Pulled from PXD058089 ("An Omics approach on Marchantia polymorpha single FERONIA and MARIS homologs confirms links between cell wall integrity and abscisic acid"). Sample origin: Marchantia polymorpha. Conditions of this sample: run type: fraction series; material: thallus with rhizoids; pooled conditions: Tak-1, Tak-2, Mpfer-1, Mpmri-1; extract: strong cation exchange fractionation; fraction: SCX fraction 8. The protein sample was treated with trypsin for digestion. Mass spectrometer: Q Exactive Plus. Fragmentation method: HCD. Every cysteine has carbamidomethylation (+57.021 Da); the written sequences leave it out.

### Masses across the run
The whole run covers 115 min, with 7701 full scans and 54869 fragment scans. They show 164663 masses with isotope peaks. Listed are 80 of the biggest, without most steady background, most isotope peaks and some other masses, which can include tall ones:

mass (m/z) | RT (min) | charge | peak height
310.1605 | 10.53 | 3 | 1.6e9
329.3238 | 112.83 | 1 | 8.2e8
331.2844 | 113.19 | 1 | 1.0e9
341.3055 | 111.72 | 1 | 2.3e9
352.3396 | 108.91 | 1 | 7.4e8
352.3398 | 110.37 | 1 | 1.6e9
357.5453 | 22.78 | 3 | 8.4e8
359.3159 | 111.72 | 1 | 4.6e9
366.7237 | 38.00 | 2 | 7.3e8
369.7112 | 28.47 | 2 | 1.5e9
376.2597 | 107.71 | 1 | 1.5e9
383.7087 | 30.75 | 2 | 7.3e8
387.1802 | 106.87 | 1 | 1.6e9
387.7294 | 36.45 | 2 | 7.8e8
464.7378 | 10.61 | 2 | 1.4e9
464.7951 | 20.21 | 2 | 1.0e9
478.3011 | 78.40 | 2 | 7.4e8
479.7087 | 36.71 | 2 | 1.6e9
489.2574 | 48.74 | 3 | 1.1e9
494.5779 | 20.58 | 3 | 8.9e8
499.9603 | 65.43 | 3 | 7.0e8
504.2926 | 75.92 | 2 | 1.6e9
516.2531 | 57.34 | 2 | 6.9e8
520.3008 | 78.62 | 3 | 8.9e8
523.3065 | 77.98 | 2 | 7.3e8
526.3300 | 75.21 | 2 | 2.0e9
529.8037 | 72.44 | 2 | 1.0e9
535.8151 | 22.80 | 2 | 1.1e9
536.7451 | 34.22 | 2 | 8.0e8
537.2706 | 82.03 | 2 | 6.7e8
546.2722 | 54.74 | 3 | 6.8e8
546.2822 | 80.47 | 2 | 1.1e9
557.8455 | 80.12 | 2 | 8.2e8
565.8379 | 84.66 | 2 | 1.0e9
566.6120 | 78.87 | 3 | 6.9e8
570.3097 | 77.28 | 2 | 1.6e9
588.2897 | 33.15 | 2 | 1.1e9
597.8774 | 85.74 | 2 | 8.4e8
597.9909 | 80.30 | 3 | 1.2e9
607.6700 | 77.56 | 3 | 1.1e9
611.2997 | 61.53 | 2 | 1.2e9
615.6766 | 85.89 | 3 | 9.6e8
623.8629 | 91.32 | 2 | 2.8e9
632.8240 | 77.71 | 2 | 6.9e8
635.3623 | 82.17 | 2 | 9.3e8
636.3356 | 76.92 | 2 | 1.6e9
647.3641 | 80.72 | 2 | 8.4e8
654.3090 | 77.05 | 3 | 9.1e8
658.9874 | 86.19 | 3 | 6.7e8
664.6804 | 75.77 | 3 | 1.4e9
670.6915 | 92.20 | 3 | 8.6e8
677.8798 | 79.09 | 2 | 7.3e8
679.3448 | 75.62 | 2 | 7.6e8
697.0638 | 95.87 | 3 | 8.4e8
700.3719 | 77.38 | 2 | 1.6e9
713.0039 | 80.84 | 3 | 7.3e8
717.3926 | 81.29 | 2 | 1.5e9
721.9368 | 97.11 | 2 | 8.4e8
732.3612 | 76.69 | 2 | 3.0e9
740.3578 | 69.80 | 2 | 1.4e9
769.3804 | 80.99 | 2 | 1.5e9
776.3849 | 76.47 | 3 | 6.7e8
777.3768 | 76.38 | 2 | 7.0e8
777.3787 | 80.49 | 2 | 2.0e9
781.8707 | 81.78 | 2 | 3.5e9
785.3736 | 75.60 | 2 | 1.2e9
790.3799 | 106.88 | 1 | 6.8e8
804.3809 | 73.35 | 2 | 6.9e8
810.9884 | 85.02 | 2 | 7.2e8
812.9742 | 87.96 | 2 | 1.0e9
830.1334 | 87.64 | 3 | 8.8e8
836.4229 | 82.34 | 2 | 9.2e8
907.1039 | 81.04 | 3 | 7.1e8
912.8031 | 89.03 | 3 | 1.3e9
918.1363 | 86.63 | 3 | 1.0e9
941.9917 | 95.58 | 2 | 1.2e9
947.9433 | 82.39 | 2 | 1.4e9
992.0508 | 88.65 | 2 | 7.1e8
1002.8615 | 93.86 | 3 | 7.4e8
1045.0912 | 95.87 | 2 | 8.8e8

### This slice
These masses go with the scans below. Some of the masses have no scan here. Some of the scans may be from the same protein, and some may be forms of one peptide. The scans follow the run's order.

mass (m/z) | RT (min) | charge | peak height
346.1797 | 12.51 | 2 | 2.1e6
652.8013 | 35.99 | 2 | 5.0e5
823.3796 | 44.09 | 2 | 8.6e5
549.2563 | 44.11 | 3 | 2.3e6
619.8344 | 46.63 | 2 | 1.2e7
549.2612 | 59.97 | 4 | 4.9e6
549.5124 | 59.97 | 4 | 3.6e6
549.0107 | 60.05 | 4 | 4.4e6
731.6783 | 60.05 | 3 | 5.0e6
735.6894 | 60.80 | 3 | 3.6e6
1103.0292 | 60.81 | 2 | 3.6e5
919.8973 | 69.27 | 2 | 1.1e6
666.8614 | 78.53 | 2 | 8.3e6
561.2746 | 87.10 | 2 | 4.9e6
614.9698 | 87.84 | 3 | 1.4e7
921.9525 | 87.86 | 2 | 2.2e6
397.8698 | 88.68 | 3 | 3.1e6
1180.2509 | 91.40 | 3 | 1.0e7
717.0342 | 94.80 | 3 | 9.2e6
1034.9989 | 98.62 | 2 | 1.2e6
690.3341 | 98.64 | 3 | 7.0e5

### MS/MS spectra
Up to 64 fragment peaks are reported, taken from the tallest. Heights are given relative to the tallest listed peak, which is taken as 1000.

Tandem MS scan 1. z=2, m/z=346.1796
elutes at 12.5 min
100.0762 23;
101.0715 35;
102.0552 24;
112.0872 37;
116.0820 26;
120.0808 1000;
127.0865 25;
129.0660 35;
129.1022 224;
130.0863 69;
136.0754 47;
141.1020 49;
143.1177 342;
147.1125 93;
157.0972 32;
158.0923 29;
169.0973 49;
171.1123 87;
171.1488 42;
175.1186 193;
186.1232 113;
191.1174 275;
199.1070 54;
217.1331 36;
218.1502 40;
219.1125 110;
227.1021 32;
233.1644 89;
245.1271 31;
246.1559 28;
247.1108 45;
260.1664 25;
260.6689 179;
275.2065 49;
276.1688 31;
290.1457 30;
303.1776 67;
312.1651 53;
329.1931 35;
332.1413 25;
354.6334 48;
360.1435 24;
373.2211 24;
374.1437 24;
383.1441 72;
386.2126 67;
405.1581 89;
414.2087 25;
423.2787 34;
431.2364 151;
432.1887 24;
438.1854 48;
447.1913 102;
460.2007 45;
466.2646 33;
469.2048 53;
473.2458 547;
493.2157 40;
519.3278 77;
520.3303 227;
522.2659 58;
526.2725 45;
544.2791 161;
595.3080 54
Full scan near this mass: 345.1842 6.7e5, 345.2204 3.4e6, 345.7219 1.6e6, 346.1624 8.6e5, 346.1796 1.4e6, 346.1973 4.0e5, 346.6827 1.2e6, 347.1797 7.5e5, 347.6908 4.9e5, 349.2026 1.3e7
Proposed sequence: FASGPGR (confidence 0.98)
Peak identities:
m/z 175.1186: y1
m/z 329.1931: y3
m/z 386.2126: y4
m/z 473.2458: y5
m/z 544.2791: y6
m/z 219.1125: b2
m/z 158.0923: y1-NH3
m/z 312.1651: y3-NH3
m/z 526.2725: y6-H2O
m/z 191.1174: a2
m/z 112.0872: imm(R-NH3)
m/z 120.0808: imm(F)

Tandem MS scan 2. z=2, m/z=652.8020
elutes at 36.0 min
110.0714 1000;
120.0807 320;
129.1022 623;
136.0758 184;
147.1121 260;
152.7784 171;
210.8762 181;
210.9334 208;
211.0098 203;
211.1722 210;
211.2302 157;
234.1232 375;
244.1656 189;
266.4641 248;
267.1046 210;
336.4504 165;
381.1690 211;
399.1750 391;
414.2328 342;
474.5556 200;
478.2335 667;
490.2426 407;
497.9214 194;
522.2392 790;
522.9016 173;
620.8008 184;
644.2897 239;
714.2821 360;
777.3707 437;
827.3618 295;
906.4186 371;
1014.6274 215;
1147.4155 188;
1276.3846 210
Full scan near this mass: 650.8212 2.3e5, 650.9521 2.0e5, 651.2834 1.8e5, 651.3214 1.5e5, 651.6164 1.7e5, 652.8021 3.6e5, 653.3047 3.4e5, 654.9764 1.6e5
Proposed sequence: NFHEADIPM(ox)SK (confidence 0.99)
Peak identities:
m/z 147.1121: y1
m/z 478.2335: y4
m/z 777.3707: y7
m/z 906.4186: y8
m/z 522.2392: y9 2+
m/z 399.1750: b3
m/z 714.2821: b6
m/z 827.3618: b7
m/z 129.1022: y1-H2O
m/z 414.2328: y4-CH4SO
m/z 490.2426: y9-CH4SO 2+
m/z 381.1690: b3-H2O
m/z 234.1232: a2
m/z 620.8008: precursor-CH4SO 2+
m/z 644.2897: precursor-NH3 2+
m/z 110.0714: imm(H)
m/z 120.0807: imm(F)

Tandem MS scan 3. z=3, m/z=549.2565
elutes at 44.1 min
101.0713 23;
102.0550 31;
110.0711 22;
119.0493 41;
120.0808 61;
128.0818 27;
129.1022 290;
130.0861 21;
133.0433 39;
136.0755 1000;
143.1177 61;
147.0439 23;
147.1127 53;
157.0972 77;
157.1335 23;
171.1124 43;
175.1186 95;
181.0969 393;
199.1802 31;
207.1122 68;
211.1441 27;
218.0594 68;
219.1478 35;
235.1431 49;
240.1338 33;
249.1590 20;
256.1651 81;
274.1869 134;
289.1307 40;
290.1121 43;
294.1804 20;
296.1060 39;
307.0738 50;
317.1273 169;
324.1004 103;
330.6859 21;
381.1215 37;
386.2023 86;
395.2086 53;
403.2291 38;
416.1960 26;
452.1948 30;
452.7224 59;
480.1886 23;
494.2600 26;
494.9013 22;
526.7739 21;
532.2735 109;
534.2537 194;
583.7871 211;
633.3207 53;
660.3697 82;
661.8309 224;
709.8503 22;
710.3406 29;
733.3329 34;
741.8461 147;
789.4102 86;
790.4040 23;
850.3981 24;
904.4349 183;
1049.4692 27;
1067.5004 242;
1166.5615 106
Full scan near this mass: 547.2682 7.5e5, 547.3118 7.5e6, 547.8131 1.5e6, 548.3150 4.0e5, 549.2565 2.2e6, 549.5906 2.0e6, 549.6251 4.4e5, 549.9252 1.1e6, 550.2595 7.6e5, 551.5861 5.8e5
Proposed sequence: YCGVVYDEKEEVR (confidence 0.99)
Peak identities:
m/z 175.1186: y1
m/z 274.1869: y2
m/z 403.2291: y3
m/z 532.2735: y4
m/z 660.3697: y5
m/z 330.6859: y5 2+
m/z 789.4102: y6
m/z 395.2086: y6 2+
m/z 904.4349: y7
m/z 452.7224: y7 2+
m/z 1067.5004: y8
m/z 534.2537: y8 2+
m/z 1166.5615: y9
m/z 583.7871: y9 2+
m/z 633.3207: y10 2+
m/z 661.8309: y11 2+
m/z 741.8461: y12 2+
m/z 494.9013: y12 3+
m/z 324.1004: b2
m/z 381.1215: b3
m/z 480.1886: b4
m/z 386.2023: y3-NH3
m/z 733.3329: y12-NH3 2+
m/z 296.1060: a2
m/z 452.1948: a4
m/z 129.1022: internal GV-CO
m/z 157.0972: internal GV
m/z 218.0594: internal CG
m/z 256.1651: internal GVV
m/z 317.1273: internal CGV
m/z 416.1960: internal CGVV
m/z 102.0550: imm(E)
m/z 133.0433: imm(C(cam))
m/z 136.0755: imm(Y)

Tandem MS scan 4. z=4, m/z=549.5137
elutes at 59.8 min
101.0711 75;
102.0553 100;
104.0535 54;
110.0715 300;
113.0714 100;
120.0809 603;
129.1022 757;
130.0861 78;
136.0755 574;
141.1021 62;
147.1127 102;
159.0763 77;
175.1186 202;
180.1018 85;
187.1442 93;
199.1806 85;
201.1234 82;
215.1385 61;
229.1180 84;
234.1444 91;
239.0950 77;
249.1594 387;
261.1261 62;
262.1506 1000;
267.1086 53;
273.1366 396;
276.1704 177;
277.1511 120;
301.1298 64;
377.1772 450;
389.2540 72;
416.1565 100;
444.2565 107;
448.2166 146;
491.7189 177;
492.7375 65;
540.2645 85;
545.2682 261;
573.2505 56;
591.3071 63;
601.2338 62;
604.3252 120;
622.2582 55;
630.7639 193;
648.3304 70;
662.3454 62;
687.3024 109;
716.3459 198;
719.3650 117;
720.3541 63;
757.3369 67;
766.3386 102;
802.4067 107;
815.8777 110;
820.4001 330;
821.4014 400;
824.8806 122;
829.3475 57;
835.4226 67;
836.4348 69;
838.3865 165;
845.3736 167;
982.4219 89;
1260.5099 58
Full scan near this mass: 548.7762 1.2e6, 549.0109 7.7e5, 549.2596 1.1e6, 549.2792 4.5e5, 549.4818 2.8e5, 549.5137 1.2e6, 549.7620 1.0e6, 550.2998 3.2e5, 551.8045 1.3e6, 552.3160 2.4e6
Proposed sequence: FKIDSAGTIDYHEGNPADSR with an M+2 precursor (confidence 0.99)
Peak identities:
m/z 175.1186: y1
m/z 262.1506: y2
m/z 377.1772: y3
m/z 448.2166: y4
m/z 545.2682: y5
m/z 273.1366: y5 2+
m/z 845.3736: y8
m/z 982.4219: y9
m/z 491.7189: y9 2+
m/z 573.2505: y10 2+
m/z 1260.5099: y11
m/z 630.7639: y11 2+
m/z 687.3024: y12 2+
m/z 766.3386: y14 2+
m/z 276.1704: b2
m/z 389.2540: b3
m/z 591.3071: b5
m/z 662.3454: b6
m/z 719.3650: b7
m/z 824.8806: b15 2+
m/z 622.2582: y11-NH3 2+
m/z 757.3369: y14-H2O 2+
m/z 802.4067: b8-H2O
m/z 815.8777: b15-H2O 2+
m/z 159.0763: internal SA
m/z 187.1442: internal TI-CO
m/z 201.1234: internal ID-CO
m/z 215.1385: internal TI
m/z 229.1180: internal ID
m/z 267.1086: internal HE
m/z 301.1298: internal YH
m/z 416.1565: internal DYH
m/z 102.0553: imm(E)
m/z 110.0715: imm(H)
m/z 120.0809: imm(F)
m/z 136.0755: imm(Y)

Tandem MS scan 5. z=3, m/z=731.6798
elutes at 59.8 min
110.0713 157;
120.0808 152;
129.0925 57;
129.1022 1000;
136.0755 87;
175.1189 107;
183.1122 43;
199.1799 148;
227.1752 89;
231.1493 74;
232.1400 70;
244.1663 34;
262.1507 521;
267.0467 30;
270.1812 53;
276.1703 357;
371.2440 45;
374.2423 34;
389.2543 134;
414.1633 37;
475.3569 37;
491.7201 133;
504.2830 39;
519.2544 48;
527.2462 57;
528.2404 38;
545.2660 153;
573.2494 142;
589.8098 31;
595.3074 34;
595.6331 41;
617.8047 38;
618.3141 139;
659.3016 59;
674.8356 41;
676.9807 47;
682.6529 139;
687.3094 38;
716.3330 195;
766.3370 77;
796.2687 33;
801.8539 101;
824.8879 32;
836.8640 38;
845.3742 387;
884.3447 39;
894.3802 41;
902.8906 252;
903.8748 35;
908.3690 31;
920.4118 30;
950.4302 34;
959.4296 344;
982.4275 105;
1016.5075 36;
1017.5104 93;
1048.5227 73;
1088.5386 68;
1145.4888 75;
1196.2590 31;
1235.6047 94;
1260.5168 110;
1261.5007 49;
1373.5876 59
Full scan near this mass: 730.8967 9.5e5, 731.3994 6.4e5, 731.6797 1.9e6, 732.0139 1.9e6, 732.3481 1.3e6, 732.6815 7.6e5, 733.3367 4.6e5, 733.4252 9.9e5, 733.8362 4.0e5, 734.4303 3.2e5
Proposed sequence: FKIDSAGTIDYHEGNPADSR (confidence 0.99)
Peak identities:
m/z 175.1189: y1
m/z 262.1507: y2
m/z 545.2660: y5
m/z 659.3016: y6
m/z 716.3330: y7
m/z 845.3742: y8
m/z 982.4275: y9
m/z 491.7201: y9 2+
m/z 1145.4888: y10
m/z 573.2494: y10 2+
m/z 1260.5168: y11
m/z 1373.5876: y12
m/z 687.3094: y12 2+
m/z 766.3370: y14 2+
m/z 801.8539: y15 2+
m/z 902.8906: y17 2+
m/z 959.4296: y18 2+
m/z 682.6529: y19 3+
m/z 276.1703: b2
m/z 389.2543: b3
m/z 504.2830: b4
m/z 1048.5227: b10
m/z 674.8356: b12 2+
m/z 824.8879: b15 2+
m/z 528.2404: y5-NH3
m/z 836.8640: y16-NH3 2+
m/z 894.3802: y17-NH3 2+
m/z 950.4302: y18-H2O 2+
m/z 371.2440: b3-H2O
m/z 110.0713: imm(H)
m/z 120.0808: imm(F)
m/z 136.0755: imm(Y)

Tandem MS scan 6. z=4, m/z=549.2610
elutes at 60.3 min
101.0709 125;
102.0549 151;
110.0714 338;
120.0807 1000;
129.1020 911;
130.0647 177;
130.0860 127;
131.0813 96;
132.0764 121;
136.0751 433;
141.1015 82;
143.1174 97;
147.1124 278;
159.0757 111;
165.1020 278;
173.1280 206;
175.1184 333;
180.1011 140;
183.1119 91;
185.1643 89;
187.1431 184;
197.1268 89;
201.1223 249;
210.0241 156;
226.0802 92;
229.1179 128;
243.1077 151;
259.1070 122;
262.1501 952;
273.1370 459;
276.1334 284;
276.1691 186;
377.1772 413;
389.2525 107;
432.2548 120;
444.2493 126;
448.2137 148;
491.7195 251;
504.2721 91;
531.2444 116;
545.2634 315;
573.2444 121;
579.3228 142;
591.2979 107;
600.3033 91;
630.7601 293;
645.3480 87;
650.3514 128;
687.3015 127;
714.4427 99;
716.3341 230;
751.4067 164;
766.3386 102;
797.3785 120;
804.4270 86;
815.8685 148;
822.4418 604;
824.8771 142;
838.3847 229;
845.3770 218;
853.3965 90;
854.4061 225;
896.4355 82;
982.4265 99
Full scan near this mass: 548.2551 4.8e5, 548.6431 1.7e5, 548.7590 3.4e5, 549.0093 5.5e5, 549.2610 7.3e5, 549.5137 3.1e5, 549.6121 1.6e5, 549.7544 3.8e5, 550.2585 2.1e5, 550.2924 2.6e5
Proposed sequence: FKIDSAGTIDYHEGNPADSR with an M+1 precursor (confidence 0.99)
Peak identities:
m/z 175.1184: y1
m/z 262.1501: y2
m/z 377.1772: y3
m/z 448.2137: y4
m/z 545.2634: y5
m/z 273.1370: y5 2+
m/z 716.3341: y7
m/z 845.3770: y8
m/z 982.4265: y9
m/z 491.7195: y9 2+
m/z 573.2444: y10 2+
m/z 630.7601: y11 2+
m/z 687.3015: y12 2+
m/z 766.3386: y14 2+
m/z 276.1691: b2
m/z 389.2525: b3
m/z 504.2721: b4
m/z 824.8771: b15 2+
m/z 815.8685: b15-H2O 2+
m/z 131.0813: internal SA-CO
m/z 159.0757: internal SA
m/z 201.1223: internal ID-CO
m/z 229.1179: internal ID
m/z 102.0549: imm(E)
m/z 110.0714: imm(H)
m/z 120.0807: imm(F)
m/z 136.0751: imm(Y)

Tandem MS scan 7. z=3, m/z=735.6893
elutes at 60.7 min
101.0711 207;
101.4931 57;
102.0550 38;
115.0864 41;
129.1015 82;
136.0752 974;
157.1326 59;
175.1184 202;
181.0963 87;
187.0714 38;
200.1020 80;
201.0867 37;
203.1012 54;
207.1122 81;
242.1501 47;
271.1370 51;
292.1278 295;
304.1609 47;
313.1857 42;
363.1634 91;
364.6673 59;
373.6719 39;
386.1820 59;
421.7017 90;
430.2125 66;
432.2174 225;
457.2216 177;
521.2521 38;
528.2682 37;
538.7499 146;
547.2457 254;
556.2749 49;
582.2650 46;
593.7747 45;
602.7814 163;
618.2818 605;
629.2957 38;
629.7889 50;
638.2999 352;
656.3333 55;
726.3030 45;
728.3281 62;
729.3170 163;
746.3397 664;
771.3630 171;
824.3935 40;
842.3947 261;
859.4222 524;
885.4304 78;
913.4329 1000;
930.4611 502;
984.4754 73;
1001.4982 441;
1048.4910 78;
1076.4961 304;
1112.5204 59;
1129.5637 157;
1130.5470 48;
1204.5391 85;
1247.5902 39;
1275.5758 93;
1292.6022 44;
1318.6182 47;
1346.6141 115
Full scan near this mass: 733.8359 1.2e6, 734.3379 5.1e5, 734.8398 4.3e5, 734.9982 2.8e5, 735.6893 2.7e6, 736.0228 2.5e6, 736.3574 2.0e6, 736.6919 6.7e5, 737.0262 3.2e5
Proposed sequence: LREEQDAAYQAALQADQER (confidence 0.99)
Peak identities:
m/z 175.1184: y1
m/z 304.1609: y2
m/z 432.2174: y3
m/z 547.2457: y4
m/z 618.2818: y5
m/z 746.3397: y6
m/z 373.6719: y6 2+
m/z 859.4222: y7
m/z 430.2125: y7 2+
m/z 930.4611: y8
m/z 1001.4982: y9
m/z 1129.5637: y10
m/z 1292.6022: y11
m/z 528.2682: b4
m/z 656.3333: b5
m/z 771.3630: b6
m/z 386.1820: b6 2+
m/z 842.3947: b7
m/z 421.7017: b7 2+
m/z 913.4329: b8
m/z 457.2216: b8 2+
m/z 1076.4961: b9
m/z 538.7499: b9 2+
m/z 1204.5391: b10
m/z 602.7814: b10 2+
m/z 1275.5758: b11
m/z 638.2999: b11 2+
m/z 1346.6141: b12
m/z 728.3281: y6-H2O
m/z 729.3170: y6-NH3
m/z 364.6673: y6-H2O 2+
m/z 984.4754: y9-NH3
m/z 1112.5204: y10-NH3
m/z 556.2749: y10-H2O 2+
m/z 824.3935: b7-H2O
m/z 593.7747: b10-H2O 2+
m/z 629.2957: b11-H2O 2+
m/z 629.7889: b11-NH3 2+
m/z 1247.5902: a11
m/z 187.0714: internal DA
m/z 200.1020: internal QA
m/z 242.1501: internal LQ
m/z 271.1370: internal QAA
m/z 292.1278: internal YQ
m/z 313.1857: internal ALQ
m/z 363.1634: internal AYQ
m/z 101.0711: imm(Q)
m/z 102.0550: imm(E)
m/z 136.0752: imm(Y)

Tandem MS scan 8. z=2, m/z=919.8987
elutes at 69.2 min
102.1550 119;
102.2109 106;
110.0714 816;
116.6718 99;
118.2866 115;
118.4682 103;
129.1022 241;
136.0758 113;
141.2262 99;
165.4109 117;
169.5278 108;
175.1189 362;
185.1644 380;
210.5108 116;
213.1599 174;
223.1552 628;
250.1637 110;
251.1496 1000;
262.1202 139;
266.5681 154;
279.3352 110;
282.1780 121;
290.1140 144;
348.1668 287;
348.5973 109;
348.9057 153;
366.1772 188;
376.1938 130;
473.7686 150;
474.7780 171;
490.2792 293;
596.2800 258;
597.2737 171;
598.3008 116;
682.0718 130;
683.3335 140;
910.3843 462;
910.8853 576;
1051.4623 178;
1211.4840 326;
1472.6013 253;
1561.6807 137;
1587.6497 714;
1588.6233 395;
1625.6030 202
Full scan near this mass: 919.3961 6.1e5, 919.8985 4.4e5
Proposed sequence: unidentified

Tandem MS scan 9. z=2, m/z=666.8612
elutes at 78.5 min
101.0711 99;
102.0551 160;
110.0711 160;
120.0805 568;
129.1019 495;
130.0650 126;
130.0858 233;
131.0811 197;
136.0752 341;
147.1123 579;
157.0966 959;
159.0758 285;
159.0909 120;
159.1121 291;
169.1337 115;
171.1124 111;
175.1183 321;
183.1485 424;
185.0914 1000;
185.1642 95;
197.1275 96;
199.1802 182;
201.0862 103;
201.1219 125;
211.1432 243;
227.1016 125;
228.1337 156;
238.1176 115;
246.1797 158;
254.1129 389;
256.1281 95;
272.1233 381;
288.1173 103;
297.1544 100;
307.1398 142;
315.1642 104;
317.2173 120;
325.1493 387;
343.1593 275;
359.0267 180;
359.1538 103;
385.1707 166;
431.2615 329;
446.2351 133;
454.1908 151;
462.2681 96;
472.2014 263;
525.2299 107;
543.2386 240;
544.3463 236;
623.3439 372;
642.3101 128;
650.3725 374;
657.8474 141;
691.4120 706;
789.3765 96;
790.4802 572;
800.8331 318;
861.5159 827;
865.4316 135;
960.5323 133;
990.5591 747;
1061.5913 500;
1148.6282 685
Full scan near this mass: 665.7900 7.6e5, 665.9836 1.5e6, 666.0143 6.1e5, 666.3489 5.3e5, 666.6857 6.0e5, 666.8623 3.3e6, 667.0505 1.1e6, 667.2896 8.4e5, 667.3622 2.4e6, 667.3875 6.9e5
Proposed sequence: SPSAEAVFINAVK (confidence 0.99)
Peak identities:
m/z 147.1123: y1
m/z 246.1797: y2
m/z 317.2173: y3
m/z 431.2615: y4
m/z 544.3463: y5
m/z 691.4120: y6
m/z 790.4802: y7
m/z 861.5159: y8
m/z 990.5591: y9
m/z 1061.5913: y10
m/z 1148.6282: y11
m/z 623.3439: y12 2+
m/z 185.0914: b2
m/z 272.1233: b3
m/z 343.1593: b4
m/z 472.2014: b5
m/z 543.2386: b6
m/z 642.3101: b7
m/z 789.3765: b8
m/z 129.1019: y1-H2O
m/z 130.0858: y1-NH3
m/z 254.1129: b3-H2O
m/z 325.1493: b4-H2O
m/z 454.1908: b5-H2O
m/z 525.2299: b6-H2O
m/z 157.0966: a2
m/z 315.1642: a4
m/z 131.0811: internal SA-CO
m/z 159.0758: internal SA
m/z 171.1124: internal AV
m/z 201.0862: internal AE
m/z 228.1337: internal IN
m/z 238.1176: internal PSA-H2O
m/z 256.1281: internal PSA
m/z 288.1173: internal SAE
m/z 359.1538: internal SAEA
m/z 385.1707: internal PSAE
m/z 446.2351: internal FINA
m/z 102.0551: imm(E)
m/z 120.0805: imm(F)

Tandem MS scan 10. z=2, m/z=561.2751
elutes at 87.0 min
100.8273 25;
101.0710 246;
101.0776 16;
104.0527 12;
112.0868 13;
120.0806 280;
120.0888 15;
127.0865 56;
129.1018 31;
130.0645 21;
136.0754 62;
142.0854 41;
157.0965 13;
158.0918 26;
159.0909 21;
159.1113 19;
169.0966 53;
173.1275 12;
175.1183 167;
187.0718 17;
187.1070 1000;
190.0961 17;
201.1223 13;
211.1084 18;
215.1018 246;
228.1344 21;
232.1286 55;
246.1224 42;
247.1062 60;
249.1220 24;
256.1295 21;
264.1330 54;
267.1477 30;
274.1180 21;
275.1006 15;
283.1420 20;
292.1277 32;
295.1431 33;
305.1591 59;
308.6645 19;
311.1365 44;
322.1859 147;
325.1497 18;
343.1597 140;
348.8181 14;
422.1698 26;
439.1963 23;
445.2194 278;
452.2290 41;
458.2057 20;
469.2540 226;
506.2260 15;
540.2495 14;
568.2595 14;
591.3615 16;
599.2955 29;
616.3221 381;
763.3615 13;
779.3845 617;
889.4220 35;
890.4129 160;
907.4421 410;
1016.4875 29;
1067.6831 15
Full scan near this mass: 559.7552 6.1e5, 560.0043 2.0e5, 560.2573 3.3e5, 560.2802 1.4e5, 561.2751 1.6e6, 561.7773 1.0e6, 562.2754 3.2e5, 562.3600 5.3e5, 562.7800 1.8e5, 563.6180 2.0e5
Proposed sequence: DVQYFFFR (confidence 0.99)
Peak identities:
m/z 175.1183: y1
m/z 322.1859: y2
m/z 469.2540: y3
m/z 616.3221: y4
m/z 308.6645: y4 2+
m/z 779.3845: y5
m/z 907.4421: y6
m/z 215.1018: b2
m/z 343.1597: b3
m/z 506.2260: b4
m/z 158.0918: y1-NH3
m/z 305.1591: y2-NH3
m/z 452.2290: y3-NH3
m/z 599.2955: y4-NH3
m/z 890.4129: y6-NH3
m/z 325.1497: b3-H2O
m/z 187.1070: a2
m/z 228.1344: internal VQ
m/z 264.1330: internal QY-CO
m/z 267.1477: internal FF-CO
m/z 283.1420: internal YF-CO
m/z 292.1277: internal QY
m/z 295.1431: internal FF
m/z 311.1365: internal YF
m/z 439.1963: internal QYF
m/z 458.2057: internal YFF
m/z 101.0710: imm(Q)
m/z 112.0868: imm(R-NH3)
m/z 120.0806: imm(F)
m/z 136.0754: imm(Y)

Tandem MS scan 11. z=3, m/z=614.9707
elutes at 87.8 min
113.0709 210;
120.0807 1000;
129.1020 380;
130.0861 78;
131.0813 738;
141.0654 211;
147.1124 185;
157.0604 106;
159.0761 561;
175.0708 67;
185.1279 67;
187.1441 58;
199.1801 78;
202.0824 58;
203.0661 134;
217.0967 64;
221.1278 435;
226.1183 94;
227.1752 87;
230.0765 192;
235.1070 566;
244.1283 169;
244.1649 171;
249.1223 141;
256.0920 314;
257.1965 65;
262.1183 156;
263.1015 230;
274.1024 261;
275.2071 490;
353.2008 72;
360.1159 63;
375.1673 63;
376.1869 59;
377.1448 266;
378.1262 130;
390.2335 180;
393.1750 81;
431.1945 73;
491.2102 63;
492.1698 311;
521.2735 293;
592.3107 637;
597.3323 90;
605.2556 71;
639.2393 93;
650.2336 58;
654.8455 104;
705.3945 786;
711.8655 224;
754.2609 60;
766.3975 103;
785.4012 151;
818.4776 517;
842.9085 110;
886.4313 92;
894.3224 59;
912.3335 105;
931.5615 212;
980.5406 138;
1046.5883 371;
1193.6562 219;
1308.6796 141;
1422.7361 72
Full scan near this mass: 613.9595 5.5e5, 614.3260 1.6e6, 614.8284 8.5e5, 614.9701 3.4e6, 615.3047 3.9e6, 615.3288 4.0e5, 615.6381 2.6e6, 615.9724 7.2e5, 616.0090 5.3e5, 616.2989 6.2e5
Proposed sequence: ASDFNDFDIILAMDKK (confidence 0.99)
Peak identities:
m/z 147.1124: y1
m/z 275.2071: y2
m/z 390.2335: y3
m/z 521.2735: y4
m/z 592.3107: y5
m/z 705.3945: y6
m/z 353.2008: y6 2+
m/z 818.4776: y7
m/z 931.5615: y8
m/z 1046.5883: y9
m/z 1193.6562: y10
m/z 597.3323: y10 2+
m/z 1308.6796: y11
m/z 654.8455: y11 2+
m/z 1422.7361: y12
m/z 711.8655: y12 2+
m/z 785.4012: y13 2+
m/z 842.9085: y14 2+
m/z 886.4313: y15 2+
m/z 159.0761: b2
m/z 274.1024: b3
m/z 650.2336: b6
m/z 912.3335: b8
m/z 129.1020: y1-H2O
m/z 130.0861: y1-NH3
m/z 257.1965: y2-H2O
m/z 141.0654: b2-H2O
m/z 256.0920: b3-H2O
m/z 894.3224: b8-H2O
m/z 131.0813: a2
m/z 175.0708: internal SD-CO
m/z 185.1279: internal LA
m/z 199.1801: internal II-CO
m/z 202.0824: internal ND-CO
m/z 203.0661: internal SD
m/z 227.1752: internal II
m/z 230.0765: internal ND
m/z 235.1070: internal DF-CO
m/z 244.1283: internal DK
m/z 262.1183: internal FN
m/z 263.1015: internal DF
m/z 375.1673: internal MDK
m/z 376.1869: internal FDI
m/z 377.1448: internal DFN
m/z 378.1262: internal DFD
m/z 431.1945: internal LAMD
m/z 491.2102: internal DFDI
m/z 492.1698: internal DFND
m/z 120.0807: imm(F)

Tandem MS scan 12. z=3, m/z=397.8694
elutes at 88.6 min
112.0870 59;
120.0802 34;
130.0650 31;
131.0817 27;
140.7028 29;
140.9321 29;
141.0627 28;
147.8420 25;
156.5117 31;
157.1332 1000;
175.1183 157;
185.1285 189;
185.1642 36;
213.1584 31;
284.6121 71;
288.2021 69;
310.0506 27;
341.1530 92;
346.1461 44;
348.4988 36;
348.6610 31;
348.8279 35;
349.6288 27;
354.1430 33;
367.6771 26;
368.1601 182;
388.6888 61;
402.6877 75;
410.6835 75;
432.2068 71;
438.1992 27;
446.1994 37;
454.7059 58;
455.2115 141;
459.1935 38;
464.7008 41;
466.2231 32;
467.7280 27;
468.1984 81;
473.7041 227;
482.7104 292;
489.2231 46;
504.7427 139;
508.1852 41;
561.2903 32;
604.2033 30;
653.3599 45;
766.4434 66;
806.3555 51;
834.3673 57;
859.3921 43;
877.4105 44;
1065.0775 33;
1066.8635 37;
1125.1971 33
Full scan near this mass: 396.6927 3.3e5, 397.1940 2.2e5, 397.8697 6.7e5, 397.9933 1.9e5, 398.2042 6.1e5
Proposed sequence: no peptide assigned

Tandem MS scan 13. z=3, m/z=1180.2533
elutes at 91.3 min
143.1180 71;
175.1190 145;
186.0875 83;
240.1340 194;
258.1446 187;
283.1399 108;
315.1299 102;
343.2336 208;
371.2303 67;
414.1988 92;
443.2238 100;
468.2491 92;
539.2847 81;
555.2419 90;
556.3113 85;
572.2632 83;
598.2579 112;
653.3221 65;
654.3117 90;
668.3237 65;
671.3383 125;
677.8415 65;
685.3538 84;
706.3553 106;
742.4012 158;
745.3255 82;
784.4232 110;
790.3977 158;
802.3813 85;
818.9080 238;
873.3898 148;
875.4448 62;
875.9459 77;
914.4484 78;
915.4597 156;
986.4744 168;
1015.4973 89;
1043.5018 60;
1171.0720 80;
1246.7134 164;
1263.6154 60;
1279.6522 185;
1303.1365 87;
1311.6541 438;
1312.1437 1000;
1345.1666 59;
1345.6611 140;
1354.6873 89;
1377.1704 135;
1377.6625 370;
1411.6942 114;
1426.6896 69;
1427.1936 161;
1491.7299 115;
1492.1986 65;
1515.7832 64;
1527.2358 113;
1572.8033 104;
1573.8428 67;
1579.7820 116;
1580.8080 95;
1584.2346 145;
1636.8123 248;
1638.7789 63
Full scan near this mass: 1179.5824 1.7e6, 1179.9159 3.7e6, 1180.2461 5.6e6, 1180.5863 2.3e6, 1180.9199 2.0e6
Proposed sequence: not identified

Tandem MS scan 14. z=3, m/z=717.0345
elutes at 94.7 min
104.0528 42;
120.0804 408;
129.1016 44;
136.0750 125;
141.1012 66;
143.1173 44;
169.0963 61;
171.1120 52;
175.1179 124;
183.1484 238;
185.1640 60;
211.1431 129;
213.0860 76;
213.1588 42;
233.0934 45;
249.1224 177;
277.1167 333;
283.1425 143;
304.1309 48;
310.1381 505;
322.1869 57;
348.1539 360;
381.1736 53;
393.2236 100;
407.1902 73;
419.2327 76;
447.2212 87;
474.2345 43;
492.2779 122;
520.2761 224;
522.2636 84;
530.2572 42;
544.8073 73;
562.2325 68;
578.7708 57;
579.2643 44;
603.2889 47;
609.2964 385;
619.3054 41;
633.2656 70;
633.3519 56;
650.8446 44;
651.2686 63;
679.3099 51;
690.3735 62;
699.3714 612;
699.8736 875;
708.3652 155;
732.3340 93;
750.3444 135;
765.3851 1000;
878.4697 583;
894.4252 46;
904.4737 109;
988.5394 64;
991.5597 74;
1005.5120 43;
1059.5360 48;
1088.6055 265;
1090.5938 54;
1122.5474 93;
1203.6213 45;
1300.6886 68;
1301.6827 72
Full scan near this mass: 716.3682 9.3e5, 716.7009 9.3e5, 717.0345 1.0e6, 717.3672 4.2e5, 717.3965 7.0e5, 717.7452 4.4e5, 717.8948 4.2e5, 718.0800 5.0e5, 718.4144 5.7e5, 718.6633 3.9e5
Proposed sequence: none found

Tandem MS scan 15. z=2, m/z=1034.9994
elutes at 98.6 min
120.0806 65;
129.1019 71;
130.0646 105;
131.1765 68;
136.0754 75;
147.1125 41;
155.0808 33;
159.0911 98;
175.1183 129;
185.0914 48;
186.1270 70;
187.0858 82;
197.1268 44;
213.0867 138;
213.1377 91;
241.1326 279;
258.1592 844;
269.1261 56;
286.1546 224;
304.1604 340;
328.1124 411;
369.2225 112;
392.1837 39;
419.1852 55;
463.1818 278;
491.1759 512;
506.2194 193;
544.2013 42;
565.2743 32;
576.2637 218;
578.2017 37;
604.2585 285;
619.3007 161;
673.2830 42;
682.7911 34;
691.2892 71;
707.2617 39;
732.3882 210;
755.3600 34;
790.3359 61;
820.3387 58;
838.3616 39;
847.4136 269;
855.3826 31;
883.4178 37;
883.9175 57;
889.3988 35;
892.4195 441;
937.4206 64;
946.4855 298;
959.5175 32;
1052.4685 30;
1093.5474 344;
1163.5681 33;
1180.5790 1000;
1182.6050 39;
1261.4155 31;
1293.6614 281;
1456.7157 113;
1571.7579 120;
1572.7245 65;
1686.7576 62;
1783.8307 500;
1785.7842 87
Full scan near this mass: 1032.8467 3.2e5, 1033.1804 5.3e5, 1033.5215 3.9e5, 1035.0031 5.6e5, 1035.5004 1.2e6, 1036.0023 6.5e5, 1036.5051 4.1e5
Proposed sequence: WVPDDYISFVDLLSDER (confidence 0.99)
Peak identities:
m/z 175.1183: y1
m/z 304.1604: y2
m/z 419.1852: y3
m/z 506.2194: y4
m/z 619.3007: y5
m/z 732.3882: y6
m/z 847.4136: y7
m/z 946.4855: y8
m/z 1093.5474: y9
m/z 1180.5790: y10
m/z 1293.6614: y11
m/z 1456.7157: y12
m/z 1571.7579: y13
m/z 1686.7576: y14
m/z 1783.8307: y15
m/z 892.4195: y15 2+
m/z 286.1546: b2
m/z 889.3988: b7
m/z 1163.5681: y10-NH3
m/z 883.4178: y15-H2O 2+
m/z 883.9175: y15-NH3 2+
m/z 258.1592: a2
m/z 185.0914: internal PD-CO
m/z 197.1268: internal VP
m/z 213.0867: internal PD
m/z 328.1124: internal PDD
m/z 491.1759: internal PDDY
m/z 604.2585: internal PDDYI
m/z 691.2892: internal PDDYIS
m/z 120.0806: imm(F)
m/z 136.0754: imm(Y)
m/z 159.0911: imm(W)

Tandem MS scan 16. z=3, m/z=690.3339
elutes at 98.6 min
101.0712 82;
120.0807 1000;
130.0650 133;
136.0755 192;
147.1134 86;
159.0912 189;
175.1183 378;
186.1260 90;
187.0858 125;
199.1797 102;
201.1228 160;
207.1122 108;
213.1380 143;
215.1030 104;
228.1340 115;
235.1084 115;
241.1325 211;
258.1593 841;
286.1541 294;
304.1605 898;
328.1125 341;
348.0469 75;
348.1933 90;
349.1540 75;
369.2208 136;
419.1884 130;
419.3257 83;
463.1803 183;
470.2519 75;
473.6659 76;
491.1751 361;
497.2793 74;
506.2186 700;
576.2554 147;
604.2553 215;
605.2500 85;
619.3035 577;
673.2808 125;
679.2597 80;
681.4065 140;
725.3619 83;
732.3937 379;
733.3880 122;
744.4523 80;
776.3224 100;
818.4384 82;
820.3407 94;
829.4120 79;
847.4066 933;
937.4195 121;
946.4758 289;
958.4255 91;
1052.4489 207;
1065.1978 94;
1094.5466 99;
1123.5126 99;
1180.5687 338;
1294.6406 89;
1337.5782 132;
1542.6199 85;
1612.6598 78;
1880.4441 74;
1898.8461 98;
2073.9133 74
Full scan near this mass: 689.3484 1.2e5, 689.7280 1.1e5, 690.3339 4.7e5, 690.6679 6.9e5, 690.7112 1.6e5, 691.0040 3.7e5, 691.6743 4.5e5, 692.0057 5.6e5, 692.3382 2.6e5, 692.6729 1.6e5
The same neutral mass as scan 15, at another charge and at about the same time. Shared peaks include scan 15's y2, y3, y4, y5, y6, y7, y8 and y10.
Proposed sequence: WVPDDYISFVDLLSDER (confidence 0.99)
Peak identities:
m/z 175.1183: y1
m/z 304.1605: y2
m/z 419.1884: y3
m/z 506.2186: y4
m/z 619.3035: y5
m/z 732.3937: y6
m/z 847.4066: y7
m/z 946.4758: y8
m/z 1180.5687: y10
m/z 286.1541: b2
m/z 776.3224: b6
m/z 1123.5126: b9
m/z 1337.5782: b11
m/z 829.4120: y7-H2O
m/z 958.4255: b8-H2O
m/z 258.1593: a2
m/z 201.1228: internal IS
m/z 207.1122: internal SF-CO
m/z 215.1030: internal VD
m/z 235.1084: internal SF
m/z 328.1125: internal PDD
m/z 348.1933: internal ISF
m/z 491.1751: internal PDDY
m/z 604.2553: internal PDDYI
m/z 120.0807: imm(F)
m/z 136.0755: imm(Y)
m/z 159.0912: imm(W)

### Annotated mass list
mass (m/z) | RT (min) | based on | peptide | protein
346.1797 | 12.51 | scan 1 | FASGPGR | UBX domain-containing protein (A0A176W5N8)
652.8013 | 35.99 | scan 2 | NFHEADIPM(ox)SK | ethanolamine kinase (A0A176VY64)
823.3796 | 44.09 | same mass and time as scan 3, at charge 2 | YCGVVYDEKEEVR | 3'-5' exonuclease domain-containing protein (A0A2R6WN62)
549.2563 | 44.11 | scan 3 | YCGVVYDEKEEVR | 3'-5' exonuclease domain-containing protein (A0A2R6WN62)
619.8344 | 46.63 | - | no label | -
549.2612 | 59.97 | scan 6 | FKIDSAGTIDYHEGNPADSR with an M+1 precursor | acid phosphatase (A0A176WAK0)
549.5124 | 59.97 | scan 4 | FKIDSAGTIDYHEGNPADSR with an M+2 precursor | acid phosphatase (A0A176WAK0)
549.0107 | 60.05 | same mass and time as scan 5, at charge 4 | FKIDSAGTIDYHEGNPADSR | acid phosphatase (A0A176WAK0)
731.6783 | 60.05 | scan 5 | FKIDSAGTIDYHEGNPADSR | acid phosphatase (A0A176WAK0)
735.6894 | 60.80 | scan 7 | LREEQDAAYQAALQADQER | UBX domain-containing protein (A0A176W5N8)
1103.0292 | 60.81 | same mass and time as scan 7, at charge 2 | LREEQDAAYQAALQADQER | UBX domain-containing protein (A0A176W5N8)
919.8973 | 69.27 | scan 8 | no label | -
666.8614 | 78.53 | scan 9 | SPSAEAVFINAVK | acid phosphatase (A0A176WAK0)
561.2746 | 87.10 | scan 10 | DVQYFFFR | ethanolamine kinase (A0A176VY64)
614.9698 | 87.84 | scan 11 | ASDFNDFDIILAMDKK | acid phosphatase (A0A176WAK0)
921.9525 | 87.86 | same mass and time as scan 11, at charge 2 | ASDFNDFDIILAMDKK | acid phosphatase (A0A176WAK0)
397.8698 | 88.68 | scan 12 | no label | -
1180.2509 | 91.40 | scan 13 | no label | -
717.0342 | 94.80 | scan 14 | no label | -
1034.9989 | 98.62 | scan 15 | WVPDDYISFVDLLSDER | 3'-5' exonuclease domain-containing protein (A0A2R6WN62)
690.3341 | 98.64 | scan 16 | WVPDDYISFVDLLSDER | 3'-5' exonuclease domain-containing protein (A0A2R6WN62)

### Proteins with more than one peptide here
- Scans 1 and 7: 2 peptides of UBX domain-containing protein (AXG93_2490s1380, A0A176W5N8). These scans cover residues 113-119 and 372-390 of its 533 residues.
- Scans 2 and 10: 2 peptides of ethanolamine kinase (AXG93_4368s2090, A0A176VY64). These scans cover residues 142-152 and 266-273 of its 357 residues.
- Scans 3, 15 and 16: 2 peptides of 3'-5' exonuclease domain-containing protein (MARPO_0072s0029, A0A2R6WN62). These scans cover residues 174-203 of its 361 residues.
- Scans 4, 5, 6, 9 and 11: 3 peptides of acid phosphatase (AXG93_4295s1140, A0A176WAK0). These scans cover residues 400-412, 420-439 and 460-475 of its 550 residues.